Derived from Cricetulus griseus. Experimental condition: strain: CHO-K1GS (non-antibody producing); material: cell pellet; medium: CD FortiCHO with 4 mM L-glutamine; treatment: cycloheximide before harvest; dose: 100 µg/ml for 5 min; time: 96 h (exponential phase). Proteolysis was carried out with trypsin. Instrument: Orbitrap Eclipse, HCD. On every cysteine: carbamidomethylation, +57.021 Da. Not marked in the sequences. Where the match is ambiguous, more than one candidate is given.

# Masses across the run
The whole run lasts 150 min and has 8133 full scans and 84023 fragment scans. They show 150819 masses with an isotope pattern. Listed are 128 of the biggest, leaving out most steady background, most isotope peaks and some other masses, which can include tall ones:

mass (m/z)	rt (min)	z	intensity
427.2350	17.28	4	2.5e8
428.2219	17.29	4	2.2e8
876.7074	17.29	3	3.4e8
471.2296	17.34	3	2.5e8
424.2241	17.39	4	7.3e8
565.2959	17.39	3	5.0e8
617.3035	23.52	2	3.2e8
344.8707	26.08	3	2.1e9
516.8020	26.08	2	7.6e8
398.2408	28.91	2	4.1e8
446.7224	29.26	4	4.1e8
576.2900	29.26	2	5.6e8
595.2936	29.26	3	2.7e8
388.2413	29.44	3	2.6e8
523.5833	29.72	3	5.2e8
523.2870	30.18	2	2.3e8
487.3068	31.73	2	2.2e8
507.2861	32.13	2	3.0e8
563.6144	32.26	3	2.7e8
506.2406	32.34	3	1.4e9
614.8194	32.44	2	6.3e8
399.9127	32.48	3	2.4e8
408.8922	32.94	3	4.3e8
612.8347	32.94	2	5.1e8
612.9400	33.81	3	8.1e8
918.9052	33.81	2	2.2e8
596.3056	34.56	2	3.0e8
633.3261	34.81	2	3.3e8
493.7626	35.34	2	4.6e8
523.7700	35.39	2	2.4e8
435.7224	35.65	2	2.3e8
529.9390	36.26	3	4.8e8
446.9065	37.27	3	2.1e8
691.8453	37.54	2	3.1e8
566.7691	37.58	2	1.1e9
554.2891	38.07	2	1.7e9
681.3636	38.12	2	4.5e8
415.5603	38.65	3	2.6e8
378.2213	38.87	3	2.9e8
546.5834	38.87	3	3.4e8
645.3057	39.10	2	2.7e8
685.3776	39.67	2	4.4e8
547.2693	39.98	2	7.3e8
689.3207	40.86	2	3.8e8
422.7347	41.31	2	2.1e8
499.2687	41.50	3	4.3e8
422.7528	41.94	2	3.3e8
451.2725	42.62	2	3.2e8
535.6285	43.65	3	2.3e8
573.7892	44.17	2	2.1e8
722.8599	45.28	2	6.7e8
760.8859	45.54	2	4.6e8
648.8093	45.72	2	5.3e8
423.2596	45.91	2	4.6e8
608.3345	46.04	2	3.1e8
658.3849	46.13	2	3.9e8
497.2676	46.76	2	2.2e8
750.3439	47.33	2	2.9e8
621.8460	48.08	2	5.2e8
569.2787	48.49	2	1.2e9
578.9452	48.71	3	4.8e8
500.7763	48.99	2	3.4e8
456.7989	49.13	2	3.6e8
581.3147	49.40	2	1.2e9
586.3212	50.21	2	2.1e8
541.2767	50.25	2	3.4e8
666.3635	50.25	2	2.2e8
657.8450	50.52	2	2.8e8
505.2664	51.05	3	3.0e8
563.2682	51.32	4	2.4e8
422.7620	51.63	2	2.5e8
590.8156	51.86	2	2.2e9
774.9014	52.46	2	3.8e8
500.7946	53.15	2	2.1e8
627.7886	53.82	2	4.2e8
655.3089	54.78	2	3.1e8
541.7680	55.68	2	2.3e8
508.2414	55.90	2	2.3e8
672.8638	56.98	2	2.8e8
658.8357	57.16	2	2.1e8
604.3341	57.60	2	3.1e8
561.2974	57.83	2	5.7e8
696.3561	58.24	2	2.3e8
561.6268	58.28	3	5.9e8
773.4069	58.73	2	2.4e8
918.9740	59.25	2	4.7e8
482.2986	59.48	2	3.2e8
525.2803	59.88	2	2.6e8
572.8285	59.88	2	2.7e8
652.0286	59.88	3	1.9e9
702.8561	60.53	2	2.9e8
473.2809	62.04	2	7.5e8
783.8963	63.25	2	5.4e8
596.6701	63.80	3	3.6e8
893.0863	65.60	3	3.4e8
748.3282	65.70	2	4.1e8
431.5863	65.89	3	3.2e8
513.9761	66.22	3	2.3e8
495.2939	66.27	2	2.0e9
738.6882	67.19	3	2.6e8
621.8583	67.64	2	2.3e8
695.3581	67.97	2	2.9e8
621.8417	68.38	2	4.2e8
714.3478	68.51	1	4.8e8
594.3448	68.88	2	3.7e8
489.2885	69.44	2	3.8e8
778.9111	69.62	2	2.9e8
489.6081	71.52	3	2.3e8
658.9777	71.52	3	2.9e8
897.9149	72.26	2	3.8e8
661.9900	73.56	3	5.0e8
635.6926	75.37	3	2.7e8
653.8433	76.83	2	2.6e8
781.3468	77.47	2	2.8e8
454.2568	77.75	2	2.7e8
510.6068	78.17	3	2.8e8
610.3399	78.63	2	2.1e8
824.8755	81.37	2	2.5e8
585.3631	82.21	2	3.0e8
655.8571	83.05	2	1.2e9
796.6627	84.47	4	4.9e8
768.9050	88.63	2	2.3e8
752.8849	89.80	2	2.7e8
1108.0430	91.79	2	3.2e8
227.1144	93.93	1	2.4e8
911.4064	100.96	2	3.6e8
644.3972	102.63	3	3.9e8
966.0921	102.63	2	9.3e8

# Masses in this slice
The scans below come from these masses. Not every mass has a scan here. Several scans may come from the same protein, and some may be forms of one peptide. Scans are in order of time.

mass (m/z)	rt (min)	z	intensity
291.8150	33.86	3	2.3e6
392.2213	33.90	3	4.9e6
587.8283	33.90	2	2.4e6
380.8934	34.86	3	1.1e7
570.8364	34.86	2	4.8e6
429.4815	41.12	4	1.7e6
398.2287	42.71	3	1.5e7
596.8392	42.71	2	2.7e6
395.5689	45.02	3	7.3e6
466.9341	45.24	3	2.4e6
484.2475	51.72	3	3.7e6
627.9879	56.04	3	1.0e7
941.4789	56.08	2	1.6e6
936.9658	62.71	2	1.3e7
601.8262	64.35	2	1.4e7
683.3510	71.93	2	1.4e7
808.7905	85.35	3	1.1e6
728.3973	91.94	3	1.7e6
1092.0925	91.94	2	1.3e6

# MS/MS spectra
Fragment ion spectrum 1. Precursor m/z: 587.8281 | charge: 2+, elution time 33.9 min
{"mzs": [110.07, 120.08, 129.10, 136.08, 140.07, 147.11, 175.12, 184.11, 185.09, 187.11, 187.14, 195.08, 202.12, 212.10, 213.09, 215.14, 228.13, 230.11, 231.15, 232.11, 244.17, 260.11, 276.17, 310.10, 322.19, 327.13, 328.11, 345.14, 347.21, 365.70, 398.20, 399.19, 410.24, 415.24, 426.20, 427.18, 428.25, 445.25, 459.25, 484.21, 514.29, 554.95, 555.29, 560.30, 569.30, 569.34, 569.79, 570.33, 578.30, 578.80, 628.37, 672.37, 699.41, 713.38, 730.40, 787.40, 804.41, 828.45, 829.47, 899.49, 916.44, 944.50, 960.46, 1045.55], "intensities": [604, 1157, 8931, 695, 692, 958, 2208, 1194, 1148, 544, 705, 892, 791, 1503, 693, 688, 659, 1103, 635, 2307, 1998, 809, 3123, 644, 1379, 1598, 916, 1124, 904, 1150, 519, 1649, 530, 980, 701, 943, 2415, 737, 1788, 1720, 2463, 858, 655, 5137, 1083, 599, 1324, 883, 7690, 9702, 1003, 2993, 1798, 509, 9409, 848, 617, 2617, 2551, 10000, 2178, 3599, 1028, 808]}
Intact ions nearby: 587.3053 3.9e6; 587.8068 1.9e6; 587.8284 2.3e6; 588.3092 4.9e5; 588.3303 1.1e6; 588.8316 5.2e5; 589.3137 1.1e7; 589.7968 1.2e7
Interpreted peaks: y1 +K = 147.11, y2 +P = 244.17, y4 +PS = 428.25, y6 +SL = 628.37, y7 +A = 699.41, y8 +E = 828.45, y9 +A = 899.49, y10^2 +K = 514.29, b2 +FK = 276.17, b3 +A = 347.21, y1-H2O = 129.10, y4-H2O = 410.24, imm. F = 120.08
Best hit: FKAEASLPSPK [0.99]
Protein: Neuroblast differentiation-associated protein AHNAK isoform X20 (Ahnak, A0A9J7GVT0)
Looks chimeric with: QTDVGITHFR/2 at m/z 587.31, with y1 = 175.12, b2 = 230.11, y2 = 322.19, b3 = 345.14, y3 = 459.25, y4 = 560.30, y6 = 730.40, y7 = 829.47, y8 = 944.50, y9 = 1045.55

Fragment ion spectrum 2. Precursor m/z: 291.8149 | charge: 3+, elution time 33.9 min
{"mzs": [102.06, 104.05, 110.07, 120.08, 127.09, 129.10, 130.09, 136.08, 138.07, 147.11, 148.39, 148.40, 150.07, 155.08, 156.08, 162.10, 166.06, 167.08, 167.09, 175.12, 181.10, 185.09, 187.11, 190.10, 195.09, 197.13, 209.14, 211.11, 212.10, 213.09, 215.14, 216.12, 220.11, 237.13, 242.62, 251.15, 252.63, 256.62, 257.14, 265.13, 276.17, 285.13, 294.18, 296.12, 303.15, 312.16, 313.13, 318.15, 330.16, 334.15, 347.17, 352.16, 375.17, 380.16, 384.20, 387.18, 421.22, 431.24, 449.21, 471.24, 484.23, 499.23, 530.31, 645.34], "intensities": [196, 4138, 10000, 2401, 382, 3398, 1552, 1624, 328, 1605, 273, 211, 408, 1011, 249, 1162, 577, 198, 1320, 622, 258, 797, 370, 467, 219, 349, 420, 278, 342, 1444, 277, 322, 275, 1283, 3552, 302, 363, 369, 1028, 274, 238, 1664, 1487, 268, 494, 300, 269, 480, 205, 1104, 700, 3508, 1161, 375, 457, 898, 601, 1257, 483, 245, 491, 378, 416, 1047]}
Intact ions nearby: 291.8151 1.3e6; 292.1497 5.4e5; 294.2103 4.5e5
Interpreted peaks: y1 +K = 147.11, y2 +F = 294.18, y3 +H = 431.24, y3^2 = 216.12, y4 +V = 530.31, y5 +D = 645.34, y1-H2O = 129.10, y1-NH3 = 130.09, y2-H2O = 276.17, int PDV = 312.16, int DVH = 352.16, int VHF = 384.20, int PDVH = 449.21, int DVHF = 499.23, imm. M = 104.05, imm. H = 110.07, imm. F = 120.08
Best hit: MPDVHFK [0.99]
Protein: Neuroblast differentiation-associated protein AHNAK isoform X20 (Ahnak, A0A9J7GVT0)

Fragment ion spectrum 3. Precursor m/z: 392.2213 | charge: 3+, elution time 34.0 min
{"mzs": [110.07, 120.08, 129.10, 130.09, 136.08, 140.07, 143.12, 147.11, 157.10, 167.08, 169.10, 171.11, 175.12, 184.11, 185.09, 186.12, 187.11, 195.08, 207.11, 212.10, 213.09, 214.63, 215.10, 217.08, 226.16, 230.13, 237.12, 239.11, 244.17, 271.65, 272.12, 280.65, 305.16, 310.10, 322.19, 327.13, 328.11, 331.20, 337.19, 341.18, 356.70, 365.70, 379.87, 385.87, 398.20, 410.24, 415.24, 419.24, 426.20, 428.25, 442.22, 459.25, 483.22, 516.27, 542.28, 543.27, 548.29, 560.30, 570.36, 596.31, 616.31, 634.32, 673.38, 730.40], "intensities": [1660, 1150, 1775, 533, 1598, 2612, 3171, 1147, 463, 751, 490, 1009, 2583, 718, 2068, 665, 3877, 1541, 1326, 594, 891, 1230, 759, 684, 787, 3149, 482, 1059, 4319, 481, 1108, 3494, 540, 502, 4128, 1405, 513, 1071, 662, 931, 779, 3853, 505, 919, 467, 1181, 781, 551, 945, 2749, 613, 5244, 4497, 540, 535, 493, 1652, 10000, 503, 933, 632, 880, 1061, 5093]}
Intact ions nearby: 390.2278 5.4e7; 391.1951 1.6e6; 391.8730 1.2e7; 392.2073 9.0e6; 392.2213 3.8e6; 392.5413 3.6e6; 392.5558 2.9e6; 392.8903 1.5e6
The same neutral mass as scan 1, in a different charge state and at about the same time. Recurring here: scan 1's y1, y2 and y4.
Interpreted peaks: y1 +K = 147.11, y2 +P = 244.17, y3 +S = 331.20, y4 +P = 428.25, y4^2 = 214.63, b6 = 634.32, y1-H2O = 129.10, y1-NH3 = 130.09, y2-H2O = 226.16, y3-H2O^2 = 157.10, y4-H2O = 410.24, b6-H2O = 616.31, imm. F = 120.08
Best hit: FKAEASLPSPK [0.90]
Protein: Neuroblast differentiation-associated protein AHNAK isoform X20 (Ahnak, A0A9J7GVT0)
Looks chimeric with: QTDVGITHFR/3 at m/z 391.87, with y1 = 175.12, y2 = 322.19, y3 = 459.25, y4 = 560.30, y5 = 673.38, y6 = 730.40

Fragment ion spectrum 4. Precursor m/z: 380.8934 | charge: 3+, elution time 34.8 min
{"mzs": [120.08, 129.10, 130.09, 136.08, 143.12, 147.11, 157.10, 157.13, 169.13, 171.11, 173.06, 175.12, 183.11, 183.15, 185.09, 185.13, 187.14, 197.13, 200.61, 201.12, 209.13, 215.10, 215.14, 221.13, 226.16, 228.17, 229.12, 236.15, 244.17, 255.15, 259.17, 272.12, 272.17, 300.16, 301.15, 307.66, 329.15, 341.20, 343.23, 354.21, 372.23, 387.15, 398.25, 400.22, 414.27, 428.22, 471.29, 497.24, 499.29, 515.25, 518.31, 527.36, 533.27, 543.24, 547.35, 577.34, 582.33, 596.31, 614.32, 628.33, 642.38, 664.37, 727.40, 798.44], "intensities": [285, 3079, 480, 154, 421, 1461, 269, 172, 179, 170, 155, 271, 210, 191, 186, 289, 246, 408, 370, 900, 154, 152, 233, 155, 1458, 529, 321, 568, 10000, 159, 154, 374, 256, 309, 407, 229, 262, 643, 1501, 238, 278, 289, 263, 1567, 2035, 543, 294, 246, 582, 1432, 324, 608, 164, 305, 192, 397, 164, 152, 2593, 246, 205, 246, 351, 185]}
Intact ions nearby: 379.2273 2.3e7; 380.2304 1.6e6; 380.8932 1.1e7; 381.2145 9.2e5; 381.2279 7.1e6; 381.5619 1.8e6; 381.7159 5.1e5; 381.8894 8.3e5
Interpreted peaks: y1 +K = 147.11, y2 +P = 244.17, y3 +V = 343.23, y4 +A = 414.27, y5 +L = 527.36, y6 +D = 642.38, b2 +VK = 228.17, b4 +GD = 400.22, b4^2 = 200.61, b5 +V = 499.29, b6 +D = 614.32, b6^2 = 307.66, b7 +L = 727.40, b8 +A = 798.44, y1-H2O = 129.10, y1-NH3 = 130.09, y2-H2O = 226.16, b6-H2O = 596.31, a4 = 372.23, a5 = 471.29, int AV-CO = 143.12, int LA-CO = 157.13, int VP-CO = 169.13, int AV = 171.11, int GD = 173.06, int LA = 185.13, int VP = 197.13, int DL-CO = 201.12, int DV = 215.10, int DL = 229.12, int GDV = 272.12, int DLA = 300.16, int KGD = 301.15, int GDVD = 387.15
Best hit: VKGDVDLAVPK [0.99]
Protein: Neuroblast differentiation-associated protein AHNAK isoform X20 (Ahnak, A0A9J7GVT0)

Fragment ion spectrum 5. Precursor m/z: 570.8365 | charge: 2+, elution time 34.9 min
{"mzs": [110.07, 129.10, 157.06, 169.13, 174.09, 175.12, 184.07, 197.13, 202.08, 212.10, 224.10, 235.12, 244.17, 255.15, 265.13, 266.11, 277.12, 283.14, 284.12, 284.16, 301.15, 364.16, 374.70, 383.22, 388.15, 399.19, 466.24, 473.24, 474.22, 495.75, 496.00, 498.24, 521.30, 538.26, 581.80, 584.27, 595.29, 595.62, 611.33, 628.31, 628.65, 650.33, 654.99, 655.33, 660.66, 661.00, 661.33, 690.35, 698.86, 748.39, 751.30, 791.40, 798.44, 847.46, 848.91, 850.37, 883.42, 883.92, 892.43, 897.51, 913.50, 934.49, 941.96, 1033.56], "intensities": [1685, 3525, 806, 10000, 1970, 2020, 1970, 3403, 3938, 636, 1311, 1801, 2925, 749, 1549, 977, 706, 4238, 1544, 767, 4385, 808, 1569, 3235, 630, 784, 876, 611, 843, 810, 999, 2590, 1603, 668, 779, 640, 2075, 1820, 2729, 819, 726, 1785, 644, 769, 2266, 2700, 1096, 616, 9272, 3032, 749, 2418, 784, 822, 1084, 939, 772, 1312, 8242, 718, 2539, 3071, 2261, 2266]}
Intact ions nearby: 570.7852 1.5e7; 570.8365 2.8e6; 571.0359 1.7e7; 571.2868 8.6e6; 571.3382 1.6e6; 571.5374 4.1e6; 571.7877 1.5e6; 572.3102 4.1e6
Interpreted peaks: y2 +PK = 244.17, y9 = 913.50, y10^2 +K = 521.30, b8 = 798.44, b9 +V = 897.51, y1-H2O = 129.10
Best hit: VKGDVDLAVPK [0.90]
Protein: Neuroblast differentiation-associated protein AHNAK isoform X20 (Ahnak, A0A9J7GVT0)
Looks chimeric with: NSVPVSDGQPHEVSVHIDAHR/4 at m/z 570.78, with y1 = 175.12, b2 = 202.08, b3 = 301.15, y3 = 383.22, y4 = 498.24, y5 = 611.33, y6 = 748.39, y7 = 847.46, y8 = 934.49, y9 = 1033.56

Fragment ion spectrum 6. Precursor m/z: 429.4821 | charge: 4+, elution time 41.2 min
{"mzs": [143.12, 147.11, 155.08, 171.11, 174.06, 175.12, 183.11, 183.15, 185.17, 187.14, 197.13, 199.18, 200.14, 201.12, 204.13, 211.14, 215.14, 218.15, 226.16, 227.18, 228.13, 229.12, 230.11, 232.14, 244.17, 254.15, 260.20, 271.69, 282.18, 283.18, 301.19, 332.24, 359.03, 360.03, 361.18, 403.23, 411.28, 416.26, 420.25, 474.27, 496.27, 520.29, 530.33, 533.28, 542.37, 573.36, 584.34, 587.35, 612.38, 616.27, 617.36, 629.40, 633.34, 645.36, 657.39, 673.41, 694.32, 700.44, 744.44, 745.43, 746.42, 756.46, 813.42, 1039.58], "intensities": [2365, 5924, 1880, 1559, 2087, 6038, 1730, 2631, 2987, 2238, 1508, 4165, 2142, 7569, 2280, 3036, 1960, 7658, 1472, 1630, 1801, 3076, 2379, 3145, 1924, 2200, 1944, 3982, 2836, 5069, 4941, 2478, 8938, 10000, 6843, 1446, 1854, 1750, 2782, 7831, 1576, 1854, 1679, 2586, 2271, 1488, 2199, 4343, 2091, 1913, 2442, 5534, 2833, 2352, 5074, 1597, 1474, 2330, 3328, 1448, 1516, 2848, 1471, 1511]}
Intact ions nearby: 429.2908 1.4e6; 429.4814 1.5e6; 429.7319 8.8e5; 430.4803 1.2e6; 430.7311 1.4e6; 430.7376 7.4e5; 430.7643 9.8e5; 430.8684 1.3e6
Interpreted peaks: y1 +K = 147.11, y2 +P = 244.17, y3 +G = 301.19, y5 +IK = 542.37, y5^2 = 271.69, y6 +D = 657.39, y7 +V = 756.46, y10 +GPE = 1039.58, y10^2 = 520.29, y11^2 +K = 584.34, y14^3 +GDF = 496.27, b2 +VE = 229.12, y2-H2O = 226.16, a2 = 201.12
Best hit: VEGDFKGPEVDIKGPK [0.99]
Protein: Neuroblast differentiation-associated protein AHNAK isoform X20 (Ahnak, A0A9J7GVT0)

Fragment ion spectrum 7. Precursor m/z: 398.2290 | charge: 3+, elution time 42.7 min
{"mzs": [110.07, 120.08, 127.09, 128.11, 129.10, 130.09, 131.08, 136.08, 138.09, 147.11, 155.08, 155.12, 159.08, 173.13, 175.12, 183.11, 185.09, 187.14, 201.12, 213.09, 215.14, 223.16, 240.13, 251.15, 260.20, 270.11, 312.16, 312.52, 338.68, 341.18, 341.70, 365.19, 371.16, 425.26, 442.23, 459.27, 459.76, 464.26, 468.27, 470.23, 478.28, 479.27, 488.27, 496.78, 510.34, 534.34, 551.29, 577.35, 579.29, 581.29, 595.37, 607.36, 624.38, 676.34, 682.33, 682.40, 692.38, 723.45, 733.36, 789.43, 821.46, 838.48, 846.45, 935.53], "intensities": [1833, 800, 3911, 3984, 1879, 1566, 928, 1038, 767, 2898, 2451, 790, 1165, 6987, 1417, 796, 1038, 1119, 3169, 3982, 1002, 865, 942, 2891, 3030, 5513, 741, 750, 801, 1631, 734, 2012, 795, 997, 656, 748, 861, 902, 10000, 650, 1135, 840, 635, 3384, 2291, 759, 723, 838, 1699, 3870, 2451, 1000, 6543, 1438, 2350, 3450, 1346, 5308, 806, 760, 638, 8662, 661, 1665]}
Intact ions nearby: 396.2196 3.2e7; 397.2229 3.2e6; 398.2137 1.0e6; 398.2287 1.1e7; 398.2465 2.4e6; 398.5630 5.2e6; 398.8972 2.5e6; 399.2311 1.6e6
Interpreted peaks: y1 +K = 147.11, y2 +L = 260.20, y4 +LH = 510.34, y5 +N = 624.38, y6 +V = 723.45, y7 +D = 838.48, y8 +P = 935.53, y8^2 = 468.27, y8^3 = 312.52, y9^2 +G = 496.78, b2 +VT = 201.12, b5 +GPD = 470.23, y1-H2O = 129.10, y1-NH3 = 130.09, y5-NH3 = 607.36, y7-NH3 = 821.46, y8-H2O^2 = 459.27, y8-NH3^2 = 459.76, y9-NH3^2 = 488.27, b2-H2O = 183.11, b3-H2O = 240.13, a2 = 173.13, a5 = 442.23, int GP-CO = 127.09, int TG-CO = 131.08, int GP = 155.08, int TG = 159.08, int PD-CO = 185.09, int PD = 213.09, int LH-CO = 223.16, int LH = 251.15, int GPD = 270.11, int PDV = 312.16, int NLH = 365.19, int TGPD = 371.16, int VNLH = 464.26, int NLHL = 478.28, int PDVNLH = 676.34, imm. H = 110.07
Best hit: VTGPDVNLHLK [0.99]
Protein: Neuroblast differentiation-associated protein AHNAK isoform X20 (Ahnak, A0A9J7GVT0)

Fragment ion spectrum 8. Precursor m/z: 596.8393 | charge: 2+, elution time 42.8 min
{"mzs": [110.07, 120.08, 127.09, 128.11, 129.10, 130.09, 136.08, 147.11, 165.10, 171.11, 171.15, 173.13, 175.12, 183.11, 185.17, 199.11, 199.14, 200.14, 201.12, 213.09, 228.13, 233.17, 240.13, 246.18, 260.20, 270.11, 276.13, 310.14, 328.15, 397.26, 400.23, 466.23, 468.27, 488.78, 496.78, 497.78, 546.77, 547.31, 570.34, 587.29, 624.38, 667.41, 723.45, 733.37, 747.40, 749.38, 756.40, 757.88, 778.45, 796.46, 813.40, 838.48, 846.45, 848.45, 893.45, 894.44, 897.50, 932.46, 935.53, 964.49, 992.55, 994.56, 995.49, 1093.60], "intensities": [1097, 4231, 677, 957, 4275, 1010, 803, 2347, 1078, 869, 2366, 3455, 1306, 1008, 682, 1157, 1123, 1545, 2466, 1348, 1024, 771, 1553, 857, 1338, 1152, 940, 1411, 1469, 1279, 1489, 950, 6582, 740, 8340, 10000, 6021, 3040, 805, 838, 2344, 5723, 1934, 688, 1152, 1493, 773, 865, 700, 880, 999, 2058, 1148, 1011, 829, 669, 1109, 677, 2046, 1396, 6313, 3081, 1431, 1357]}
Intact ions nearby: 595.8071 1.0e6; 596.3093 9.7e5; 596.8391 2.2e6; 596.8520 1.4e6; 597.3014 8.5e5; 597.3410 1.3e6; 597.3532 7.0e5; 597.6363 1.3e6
The same neutral mass as scan 7, at another charge and at about the same time. Shared peaks include scan 7's y1, y2, y5, y6, y7, y8, y8^2 and y9^2.
Interpreted peaks: y1 +K = 147.11, y2 +L = 260.20, y3 +H = 397.26, y5 +NL = 624.38, y6 +V = 723.45, y7 +D = 838.48, y8 +P = 935.53, y8^2 = 468.27, y9 +G = 992.55, y9^2 = 496.78, y10 +T = 1093.60, y10^2 = 547.31, b2 +VT = 201.12, y1-H2O = 129.10, y1-NH3 = 130.09, b2-H2O = 183.11, b3-H2O = 240.13, a2 = 173.13, int GPD = 270.11, imm. H = 110.07
Best hit: VTGPDVNLHLK [0.99]
Protein: Neuroblast differentiation-associated protein AHNAK isoform X20 (Ahnak, A0A9J7GVT0)
Looks chimeric with: VVPTEPPVQKV/2 at m/z 596.85, with b2 = 199.14, y2 = 246.18, y6 = 667.41, y7 = 796.46, y8 = 897.50, y9 = 994.56

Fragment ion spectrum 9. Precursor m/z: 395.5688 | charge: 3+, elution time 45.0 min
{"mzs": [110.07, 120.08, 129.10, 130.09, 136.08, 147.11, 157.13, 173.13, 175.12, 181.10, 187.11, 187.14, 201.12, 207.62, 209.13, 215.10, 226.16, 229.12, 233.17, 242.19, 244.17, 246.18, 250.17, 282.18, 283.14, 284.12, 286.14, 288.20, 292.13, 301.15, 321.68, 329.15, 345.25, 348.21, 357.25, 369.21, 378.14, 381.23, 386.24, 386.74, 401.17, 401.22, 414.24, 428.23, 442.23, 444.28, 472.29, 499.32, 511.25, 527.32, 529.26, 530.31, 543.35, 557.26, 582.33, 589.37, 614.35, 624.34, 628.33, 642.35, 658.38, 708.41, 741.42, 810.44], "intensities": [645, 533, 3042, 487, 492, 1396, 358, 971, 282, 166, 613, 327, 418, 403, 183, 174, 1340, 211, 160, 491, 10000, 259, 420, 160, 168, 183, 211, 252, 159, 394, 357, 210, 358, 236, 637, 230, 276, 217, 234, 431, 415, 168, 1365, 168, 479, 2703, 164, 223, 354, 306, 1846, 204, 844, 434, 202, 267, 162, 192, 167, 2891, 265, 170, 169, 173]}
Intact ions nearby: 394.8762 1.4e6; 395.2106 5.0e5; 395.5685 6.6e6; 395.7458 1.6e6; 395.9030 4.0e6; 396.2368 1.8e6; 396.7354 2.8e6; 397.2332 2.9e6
Interpreted peaks: y1 +K = 147.11, y2 +P = 244.17, y3 +I = 357.25, y4 +S = 444.28, y5 +V = 543.35, y6 +D = 658.38, b2 +IK = 242.19, b4 +GD = 414.24, b4^2 = 207.62, b5 +L = 527.32, b6 +D = 642.35, b6^2 = 321.68, b7 +V = 741.42, y1-H2O = 129.10, y1-NH3 = 130.09, y2-H2O = 226.16, b3-NH3 = 282.18, b6-H2O = 624.34, b8-H2O = 810.44, a4 = 386.24, a5 = 499.32, a6 = 614.35, int SI-CO = 173.13, int VS = 187.11, int SI = 201.12, int DV = 215.10, int DL = 229.12, int GDL = 286.14, int KGD = 301.15, int GDLD = 401.17
Best hit: IKGDLDVSIPK [0.99]
Protein: Neuroblast differentiation-associated protein AHNAK isoform X20 (Ahnak, A0A9J7GVT0)

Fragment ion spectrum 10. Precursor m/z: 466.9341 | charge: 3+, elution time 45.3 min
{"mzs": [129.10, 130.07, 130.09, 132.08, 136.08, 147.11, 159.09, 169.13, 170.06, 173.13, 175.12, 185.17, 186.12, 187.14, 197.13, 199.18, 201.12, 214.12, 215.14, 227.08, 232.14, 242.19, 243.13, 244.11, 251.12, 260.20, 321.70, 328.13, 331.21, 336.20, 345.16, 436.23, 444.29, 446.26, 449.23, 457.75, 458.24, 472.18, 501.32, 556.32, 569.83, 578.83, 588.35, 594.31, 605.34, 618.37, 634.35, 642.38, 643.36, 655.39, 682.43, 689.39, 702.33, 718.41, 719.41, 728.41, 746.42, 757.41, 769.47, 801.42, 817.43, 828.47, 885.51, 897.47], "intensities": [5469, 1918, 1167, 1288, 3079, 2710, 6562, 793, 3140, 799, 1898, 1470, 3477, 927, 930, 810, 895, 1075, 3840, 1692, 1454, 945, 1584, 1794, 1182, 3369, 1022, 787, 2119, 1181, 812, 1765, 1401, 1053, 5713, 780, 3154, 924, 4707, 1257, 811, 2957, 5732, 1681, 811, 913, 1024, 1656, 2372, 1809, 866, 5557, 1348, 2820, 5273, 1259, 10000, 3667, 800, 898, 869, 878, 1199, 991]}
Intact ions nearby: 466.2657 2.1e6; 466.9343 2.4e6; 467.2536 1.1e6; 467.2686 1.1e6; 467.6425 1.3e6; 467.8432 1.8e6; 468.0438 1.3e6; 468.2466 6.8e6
Interpreted peaks: y1 +K = 147.11, y2 +L = 260.20, y7 = 757.41, y8 +K = 885.51, y11^2 +GTL = 578.83, y12^2 +E = 643.36, b2 +IE = 243.13, b6 = 642.38, b6^2 = 321.70, y1-H2O = 129.10, y1-NH3 = 130.09, y2-H2O = 242.19, y11-H2O^2 = 569.83, y12-H2O^2 = 634.35, a2 = 215.14
Best hit: IEGTLKGPEVDLK [0.99]
Protein: Neuroblast differentiation-associated protein AHNAK isoform X20 (Ahnak, A0A9J7GVT0)
Looks chimeric with: WGTSGLVGR/2 at m/z 466.75, with y1 = 175.12, y2 = 232.14, b2 = 244.11, y3 = 331.21, b3 = 345.16, y4 = 444.29, y5 = 501.32, y6 = 588.35, y7 = 689.39, y8 = 746.42

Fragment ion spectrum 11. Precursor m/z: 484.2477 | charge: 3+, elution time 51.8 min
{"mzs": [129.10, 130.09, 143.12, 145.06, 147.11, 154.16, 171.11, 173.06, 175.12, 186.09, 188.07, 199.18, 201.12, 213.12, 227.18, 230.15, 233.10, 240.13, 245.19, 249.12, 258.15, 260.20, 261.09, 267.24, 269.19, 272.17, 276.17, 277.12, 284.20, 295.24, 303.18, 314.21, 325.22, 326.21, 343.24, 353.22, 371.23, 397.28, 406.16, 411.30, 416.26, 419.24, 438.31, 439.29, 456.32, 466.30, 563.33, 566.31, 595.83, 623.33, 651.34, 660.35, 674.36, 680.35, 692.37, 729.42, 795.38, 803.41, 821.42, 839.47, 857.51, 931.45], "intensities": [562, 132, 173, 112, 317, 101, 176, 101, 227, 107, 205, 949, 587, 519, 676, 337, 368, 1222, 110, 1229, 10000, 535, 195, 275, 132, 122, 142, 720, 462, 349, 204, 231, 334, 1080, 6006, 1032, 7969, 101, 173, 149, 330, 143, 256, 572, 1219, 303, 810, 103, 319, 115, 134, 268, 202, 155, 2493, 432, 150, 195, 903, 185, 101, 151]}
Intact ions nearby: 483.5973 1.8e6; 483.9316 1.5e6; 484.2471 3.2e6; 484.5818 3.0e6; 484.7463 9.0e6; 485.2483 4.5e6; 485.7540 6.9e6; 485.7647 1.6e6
Interpreted peaks: y1 +K = 147.11, y2 +I = 260.20, y7 = 729.42, y8 +K = 857.51, y11^2 +GEF = 595.83, y12^2 +E = 660.35, b2 +ME = 261.09, y1-H2O = 129.10, y1-NH3 = 130.09, y12-H2O^2 = 651.34, a2 = 233.10
Best hit: MEGEFKGPSIDIK [0.90]
Protein: Neuroblast differentiation-associated protein AHNAK isoform X20 (Ahnak, A0A9J7GVT0)
Looks chimeric with: FEEFLQR/2 at m/z 484.75, with y1 = 175.12, b2 = 277.12, y2 = 303.18, b3 = 406.16, y3 = 416.26, y4 = 563.33, y5 = 692.37, y6 = 821.42

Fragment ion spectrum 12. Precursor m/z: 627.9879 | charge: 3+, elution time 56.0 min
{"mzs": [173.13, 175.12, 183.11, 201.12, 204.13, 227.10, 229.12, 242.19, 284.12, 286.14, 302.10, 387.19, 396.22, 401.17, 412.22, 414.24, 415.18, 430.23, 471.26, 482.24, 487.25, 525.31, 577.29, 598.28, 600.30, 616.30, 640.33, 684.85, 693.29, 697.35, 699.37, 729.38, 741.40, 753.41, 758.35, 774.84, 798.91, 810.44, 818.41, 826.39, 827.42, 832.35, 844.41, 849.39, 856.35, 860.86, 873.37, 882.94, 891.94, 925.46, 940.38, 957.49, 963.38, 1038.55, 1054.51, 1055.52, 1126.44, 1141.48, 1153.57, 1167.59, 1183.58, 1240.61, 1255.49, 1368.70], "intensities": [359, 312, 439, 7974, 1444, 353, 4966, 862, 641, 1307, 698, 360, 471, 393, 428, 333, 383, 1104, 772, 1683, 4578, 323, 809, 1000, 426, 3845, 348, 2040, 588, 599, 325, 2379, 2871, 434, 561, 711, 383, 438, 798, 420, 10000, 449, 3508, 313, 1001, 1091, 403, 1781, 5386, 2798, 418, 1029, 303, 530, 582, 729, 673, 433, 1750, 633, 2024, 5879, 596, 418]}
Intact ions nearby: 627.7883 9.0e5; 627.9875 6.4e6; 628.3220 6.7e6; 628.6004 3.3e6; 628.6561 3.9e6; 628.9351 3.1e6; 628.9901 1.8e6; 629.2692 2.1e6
Interpreted peaks: y2 +GK = 204.13, y4 +PE = 430.23, y5 +G = 487.25, y6 +E = 616.30, y7 +I = 729.38, y8 +D = 844.41, y9 +I = 957.49, y11 +PE = 1183.58, y12 +G = 1240.61, y13 +K = 1368.70, y13^2 = 684.85, y14^2 +L = 741.40, y15^2 +D = 798.91, y16^2 +G = 827.42, y17^2 +E = 891.94, b2 +VE = 229.12, b3 +G = 286.14, b4 +D = 401.17, b7 +LKG = 699.37, b9 +PE = 925.46, b10 +I = 1038.55, b11 +D = 1153.57, b11^2 = 577.29, y4-H2O = 412.22, y6-H2O = 598.28, y8-H2O = 826.39, y16-H2O^2 = 818.41, y17-H2O^2 = 882.94, a2 = 201.12, int PE = 227.10, int LK = 242.19, int GPE = 284.12, int EGD = 302.10, int GDLK = 414.24, int EGDL = 415.18
Best hit: VEGDLKGPEIDIEGPEGK [0.99]
Protein: Neuroblast differentiation-associated protein AHNAK isoform X20 (Ahnak, A0A9J7GVT0)
Looks chimeric with: YGDFRADDADEFGYSR/3 at m/z 628.60, with y1 = 175.12, y4 = 482.24, y6 = 758.35, y7 = 873.37, b8 = 940.38, b10 = 1126.44, b11 = 1255.49

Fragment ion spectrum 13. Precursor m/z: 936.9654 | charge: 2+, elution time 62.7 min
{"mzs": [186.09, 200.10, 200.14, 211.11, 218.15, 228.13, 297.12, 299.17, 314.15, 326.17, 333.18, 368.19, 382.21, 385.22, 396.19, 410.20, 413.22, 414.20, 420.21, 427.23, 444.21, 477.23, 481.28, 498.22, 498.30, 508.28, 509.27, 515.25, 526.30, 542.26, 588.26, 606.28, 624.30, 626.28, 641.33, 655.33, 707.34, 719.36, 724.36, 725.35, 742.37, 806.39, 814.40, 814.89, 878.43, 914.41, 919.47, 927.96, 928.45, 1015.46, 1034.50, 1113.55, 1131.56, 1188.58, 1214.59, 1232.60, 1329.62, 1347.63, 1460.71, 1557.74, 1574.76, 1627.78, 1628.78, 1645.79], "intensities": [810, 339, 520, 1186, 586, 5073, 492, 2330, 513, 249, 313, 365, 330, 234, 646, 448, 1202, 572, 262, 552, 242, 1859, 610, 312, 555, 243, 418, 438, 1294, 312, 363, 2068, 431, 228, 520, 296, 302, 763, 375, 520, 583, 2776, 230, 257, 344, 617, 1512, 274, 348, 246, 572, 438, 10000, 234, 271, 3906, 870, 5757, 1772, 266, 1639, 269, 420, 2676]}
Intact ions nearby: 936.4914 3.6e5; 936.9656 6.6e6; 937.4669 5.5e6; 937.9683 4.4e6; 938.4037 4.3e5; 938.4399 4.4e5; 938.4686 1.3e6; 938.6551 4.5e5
Interpreted peaks: y2 +AK = 218.15, y3 +D = 333.18, y4 +S = 420.21, y5 +G = 477.23, y6 +E = 606.28, y7 +I = 719.36, y8 +S = 806.39, y9 +I = 919.47, y10 +D = 1034.50, y11 +P = 1131.56, y12 +T = 1232.60, y13 +D = 1347.63, y14 +L = 1460.71, y15 +N = 1574.76, y16 +A = 1645.79, b2 +VQ = 228.13, b3 +A = 299.17, b4 +N = 413.22, b5 +L = 526.30, b6 +D = 641.33, b7 +T = 742.37, y6-H2O = 588.26, y11-H2O = 1113.55, y12-H2O = 1214.59, y13-H2O = 1329.62, y15-NH3 = 1557.74, y16-H2O = 1627.78, y16-NH3 = 1628.78, y16-H2O^2 = 814.40, y16-NH3^2 = 814.89, y17-H2O^2 = 878.43, b2-NH3 = 211.11, b4-NH3 = 396.19, b5-NH3 = 509.27, b6-NH3 = 624.30, b7-H2O = 724.36, b7-NH3 = 725.35, a2 = 200.14, a4 = 385.22, a5 = 498.30, precursor-H2O^2 = 927.96, precursor-NH3^2 = 928.45, int AN = 186.09, int QA = 200.10, int QAN = 314.15, int PDI = 326.17, int ANLD = 414.20, int QANL = 427.23, int NLDT = 444.21, int PDISIE = 655.33
Best hit: VQANLDTPDISIEGSDAK [0.99]
Protein: Neuroblast differentiation-associated protein AHNAK isoform X20 (Ahnak, A0A9J7GVT0)

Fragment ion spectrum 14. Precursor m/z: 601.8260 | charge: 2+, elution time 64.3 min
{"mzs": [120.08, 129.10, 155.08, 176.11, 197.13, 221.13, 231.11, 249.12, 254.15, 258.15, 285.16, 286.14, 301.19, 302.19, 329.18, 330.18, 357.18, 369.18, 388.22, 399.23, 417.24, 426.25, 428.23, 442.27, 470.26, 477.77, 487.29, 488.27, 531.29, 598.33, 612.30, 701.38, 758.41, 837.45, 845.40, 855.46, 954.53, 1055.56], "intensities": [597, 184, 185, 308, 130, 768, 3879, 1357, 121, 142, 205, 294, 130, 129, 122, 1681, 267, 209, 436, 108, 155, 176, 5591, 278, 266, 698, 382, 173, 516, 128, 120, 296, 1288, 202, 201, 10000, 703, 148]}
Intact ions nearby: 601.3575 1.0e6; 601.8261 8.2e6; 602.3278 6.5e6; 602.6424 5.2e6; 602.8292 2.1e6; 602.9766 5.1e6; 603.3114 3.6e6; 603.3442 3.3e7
Interpreted peaks: y3 +GPK = 301.19, y4 +S = 388.22, y5 +V = 487.29, y7 +VD = 701.38, y8 +G = 758.41, y9 +P = 855.46, y9^2 = 428.23, y10 +V = 954.53, y10^2 = 477.77, b2 +FT = 249.12, y1-H2O = 129.10, y5-NH3 = 470.26, y9-H2O = 837.45, b2-H2O = 231.11, b3-H2O = 330.18, a2 = 221.13, int PG = 155.08, int VP = 197.13, int VPG = 254.15, int PGVD = 369.18, imm. F = 120.08
Best hit: FTVPGVDVSGPK [0.99]
Protein: Neuroblast differentiation-associated protein AHNAK isoform X20 (Ahnak, A0A9J7GVT0)

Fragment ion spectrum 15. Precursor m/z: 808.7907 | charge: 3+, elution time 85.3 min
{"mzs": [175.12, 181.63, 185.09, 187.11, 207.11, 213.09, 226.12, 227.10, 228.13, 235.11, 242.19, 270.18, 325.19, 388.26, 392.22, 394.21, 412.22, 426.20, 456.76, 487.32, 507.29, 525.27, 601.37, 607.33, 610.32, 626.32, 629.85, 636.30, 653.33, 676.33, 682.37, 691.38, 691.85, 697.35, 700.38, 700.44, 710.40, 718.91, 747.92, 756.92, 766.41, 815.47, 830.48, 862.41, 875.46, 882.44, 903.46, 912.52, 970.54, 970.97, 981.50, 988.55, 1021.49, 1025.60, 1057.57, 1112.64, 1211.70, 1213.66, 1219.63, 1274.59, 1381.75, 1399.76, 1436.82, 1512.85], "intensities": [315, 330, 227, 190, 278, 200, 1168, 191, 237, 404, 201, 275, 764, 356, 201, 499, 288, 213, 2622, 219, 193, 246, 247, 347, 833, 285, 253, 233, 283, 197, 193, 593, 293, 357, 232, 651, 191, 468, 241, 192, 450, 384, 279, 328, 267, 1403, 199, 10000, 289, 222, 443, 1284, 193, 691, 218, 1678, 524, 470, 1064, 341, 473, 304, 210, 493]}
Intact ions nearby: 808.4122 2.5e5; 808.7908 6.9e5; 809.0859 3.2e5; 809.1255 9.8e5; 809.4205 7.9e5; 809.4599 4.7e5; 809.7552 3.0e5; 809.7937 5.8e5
Interpreted peaks: y3 +QLK = 388.26, y4 +V = 487.32, y5 +N = 601.37, y6 +V = 700.44, y7 +D = 815.47, y8 +P = 912.52, y8^2 = 456.76, y9 +I = 1025.60, y10 +S = 1112.64, y11 +V = 1211.70, y13 +PQ = 1436.82, y13^2 = 718.91, b2 +IK = 242.19, b8 = 830.48, b10 +SA = 988.55, b12 +PQ = 1213.66, b12^2 = 607.33, b14 +VS = 1399.76, b14^2 = 700.38, b15 +I = 1512.85, b15^2 = 756.92, y13-NH3^2 = 710.40, b10-H2O = 970.54, b14-H2O = 1381.75, b14-H2O^2 = 691.38, b15-H2O^2 = 747.92, int PS = 185.09, int SV = 187.11, int SF-CO = 207.11, int PD = 213.09, int PQ = 226.12, int QV = 228.13, int SF = 235.11, int PQV = 325.19, int PQVS = 412.22, int PDVN = 426.20, int PDVNV = 525.27, int PDVNVQ = 653.33
Best hit: IKAPSFSVSAPQVSIPDVNVQLK [0.99]
Protein: Neuroblast differentiation-associated protein AHNAK isoform X20 (Ahnak, A0A9J7GVT0)

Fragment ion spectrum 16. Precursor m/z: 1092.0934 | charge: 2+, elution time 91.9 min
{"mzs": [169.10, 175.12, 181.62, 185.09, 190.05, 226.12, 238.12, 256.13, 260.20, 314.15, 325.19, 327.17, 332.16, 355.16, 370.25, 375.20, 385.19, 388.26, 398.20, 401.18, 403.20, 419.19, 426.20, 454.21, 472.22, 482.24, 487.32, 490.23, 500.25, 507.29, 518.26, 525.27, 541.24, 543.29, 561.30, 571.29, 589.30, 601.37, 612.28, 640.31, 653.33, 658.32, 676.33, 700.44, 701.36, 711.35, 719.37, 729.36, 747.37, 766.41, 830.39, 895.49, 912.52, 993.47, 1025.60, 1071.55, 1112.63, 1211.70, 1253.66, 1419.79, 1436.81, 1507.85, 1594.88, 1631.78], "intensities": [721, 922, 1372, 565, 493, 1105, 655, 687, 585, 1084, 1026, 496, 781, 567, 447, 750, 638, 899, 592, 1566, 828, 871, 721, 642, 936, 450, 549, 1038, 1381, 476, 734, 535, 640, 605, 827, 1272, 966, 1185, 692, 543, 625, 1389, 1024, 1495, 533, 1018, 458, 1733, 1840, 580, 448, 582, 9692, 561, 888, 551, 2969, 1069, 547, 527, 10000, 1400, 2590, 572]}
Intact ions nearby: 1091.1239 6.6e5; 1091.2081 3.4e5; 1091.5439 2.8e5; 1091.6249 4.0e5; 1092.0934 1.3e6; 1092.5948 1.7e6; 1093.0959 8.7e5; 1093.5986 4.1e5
Against scan 15, this peptide measures about 241.18 Da lighter. Shared peaks include that scan's y4, y5, y6, y8, y9, y10, y11 and y13. Moved by the same mass: that scan's b8 to 589.30 (b6 here), b10 to 747.37 (b8 here).
Interpreted peaks: y2 +LK = 260.20, y3 +Q = 388.26, y4 +V = 487.32, y5 +N = 601.37, y6 +V = 700.44, y8 +PD = 912.52, y9 +I = 1025.60, y10 +S = 1112.63, y11 +V = 1211.70, y13 +PQ = 1436.81, y14 +A = 1507.85, y15 +S = 1594.88, b2 +AP = 169.10, b3 +S = 256.13, b4 +F = 403.20, b5 +S = 490.23, b6 +V = 589.30, b7 +S = 676.33, b8 +A = 747.37, b11 +PQV = 1071.55, y3-H2O = 370.25, y8-NH3 = 895.49, y13-NH3 = 1419.79, b3-H2O = 238.12, b4-H2O = 385.19, b5-H2O = 472.22, b6-H2O = 571.29, b7-H2O = 658.32, b8-H2O = 729.36, b13-H2O = 1253.66, a4 = 375.20, a6 = 561.30, a8 = 719.37, int PS = 185.09, int PQ = 226.12, int PSF-H2O = 314.15, int PQV = 325.19, int PSF = 332.16, int PSFS = 419.19, int PDVN = 426.20, int PSFSV = 518.26, int PDVNV = 525.27, int PDVNVQ = 653.33
Best hit: APSFSVSAPQVSIPDVNVQLK [0.99]
Protein: Neuroblast differentiation-associated protein AHNAK isoform X20 (Ahnak, A0A9J7GVT0)

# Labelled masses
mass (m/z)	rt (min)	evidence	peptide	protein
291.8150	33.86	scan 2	MPDVHFK	Ahnak
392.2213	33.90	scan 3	FKAEASLPSPK	Ahnak
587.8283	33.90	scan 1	FKAEASLPSPK	Ahnak
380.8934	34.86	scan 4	VKGDVDLAVPK	Ahnak
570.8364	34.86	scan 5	VKGDVDLAVPK	Ahnak
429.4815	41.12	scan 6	VEGDFKGPEVDIKGPK	Ahnak
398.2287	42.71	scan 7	VTGPDVNLHLK	Ahnak
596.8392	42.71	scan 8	VTGPDVNLHLK	Ahnak
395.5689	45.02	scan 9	IKGDLDVSIPK	Ahnak
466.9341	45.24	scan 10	IEGTLKGPEVDLK	Ahnak
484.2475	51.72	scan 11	MEGEFKGPSIDIK	Ahnak
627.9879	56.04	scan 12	VEGDLKGPEIDIEGPEGK	Ahnak
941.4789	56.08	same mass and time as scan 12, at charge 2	VEGDLKGPEIDIEGPEGK	Ahnak
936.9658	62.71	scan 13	VQANLDTPDISIEGSDAK	Ahnak
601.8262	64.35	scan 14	FTVPGVDVSGPK	Ahnak
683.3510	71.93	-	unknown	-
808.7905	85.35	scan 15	IKAPSFSVSAPQVSIPDVNVQLK	Ahnak
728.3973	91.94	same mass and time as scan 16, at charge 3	APSFSVSAPQVSIPDVNVQLK	Ahnak
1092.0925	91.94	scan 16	APSFSVSAPQVSIPDVNVQLK	Ahnak

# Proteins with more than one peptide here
- Scans 1, 2, 3, 4, 5, 6, 7, 8, 9, 10, 11, 12, 13, 14, 15 and 16: 13 peptides of Neuroblast differentiation-associated protein AHNAK isoform X20 (Ahnak, A0A9J7GVT0). These scans cover residues 3963-3978, 4091-4103, 4154-4182, 4190-4196, 4214-4224, 4553-4565, 4595-4605, 4782-4792, 4823-4834 and 4844-4884 of its 5551 residues.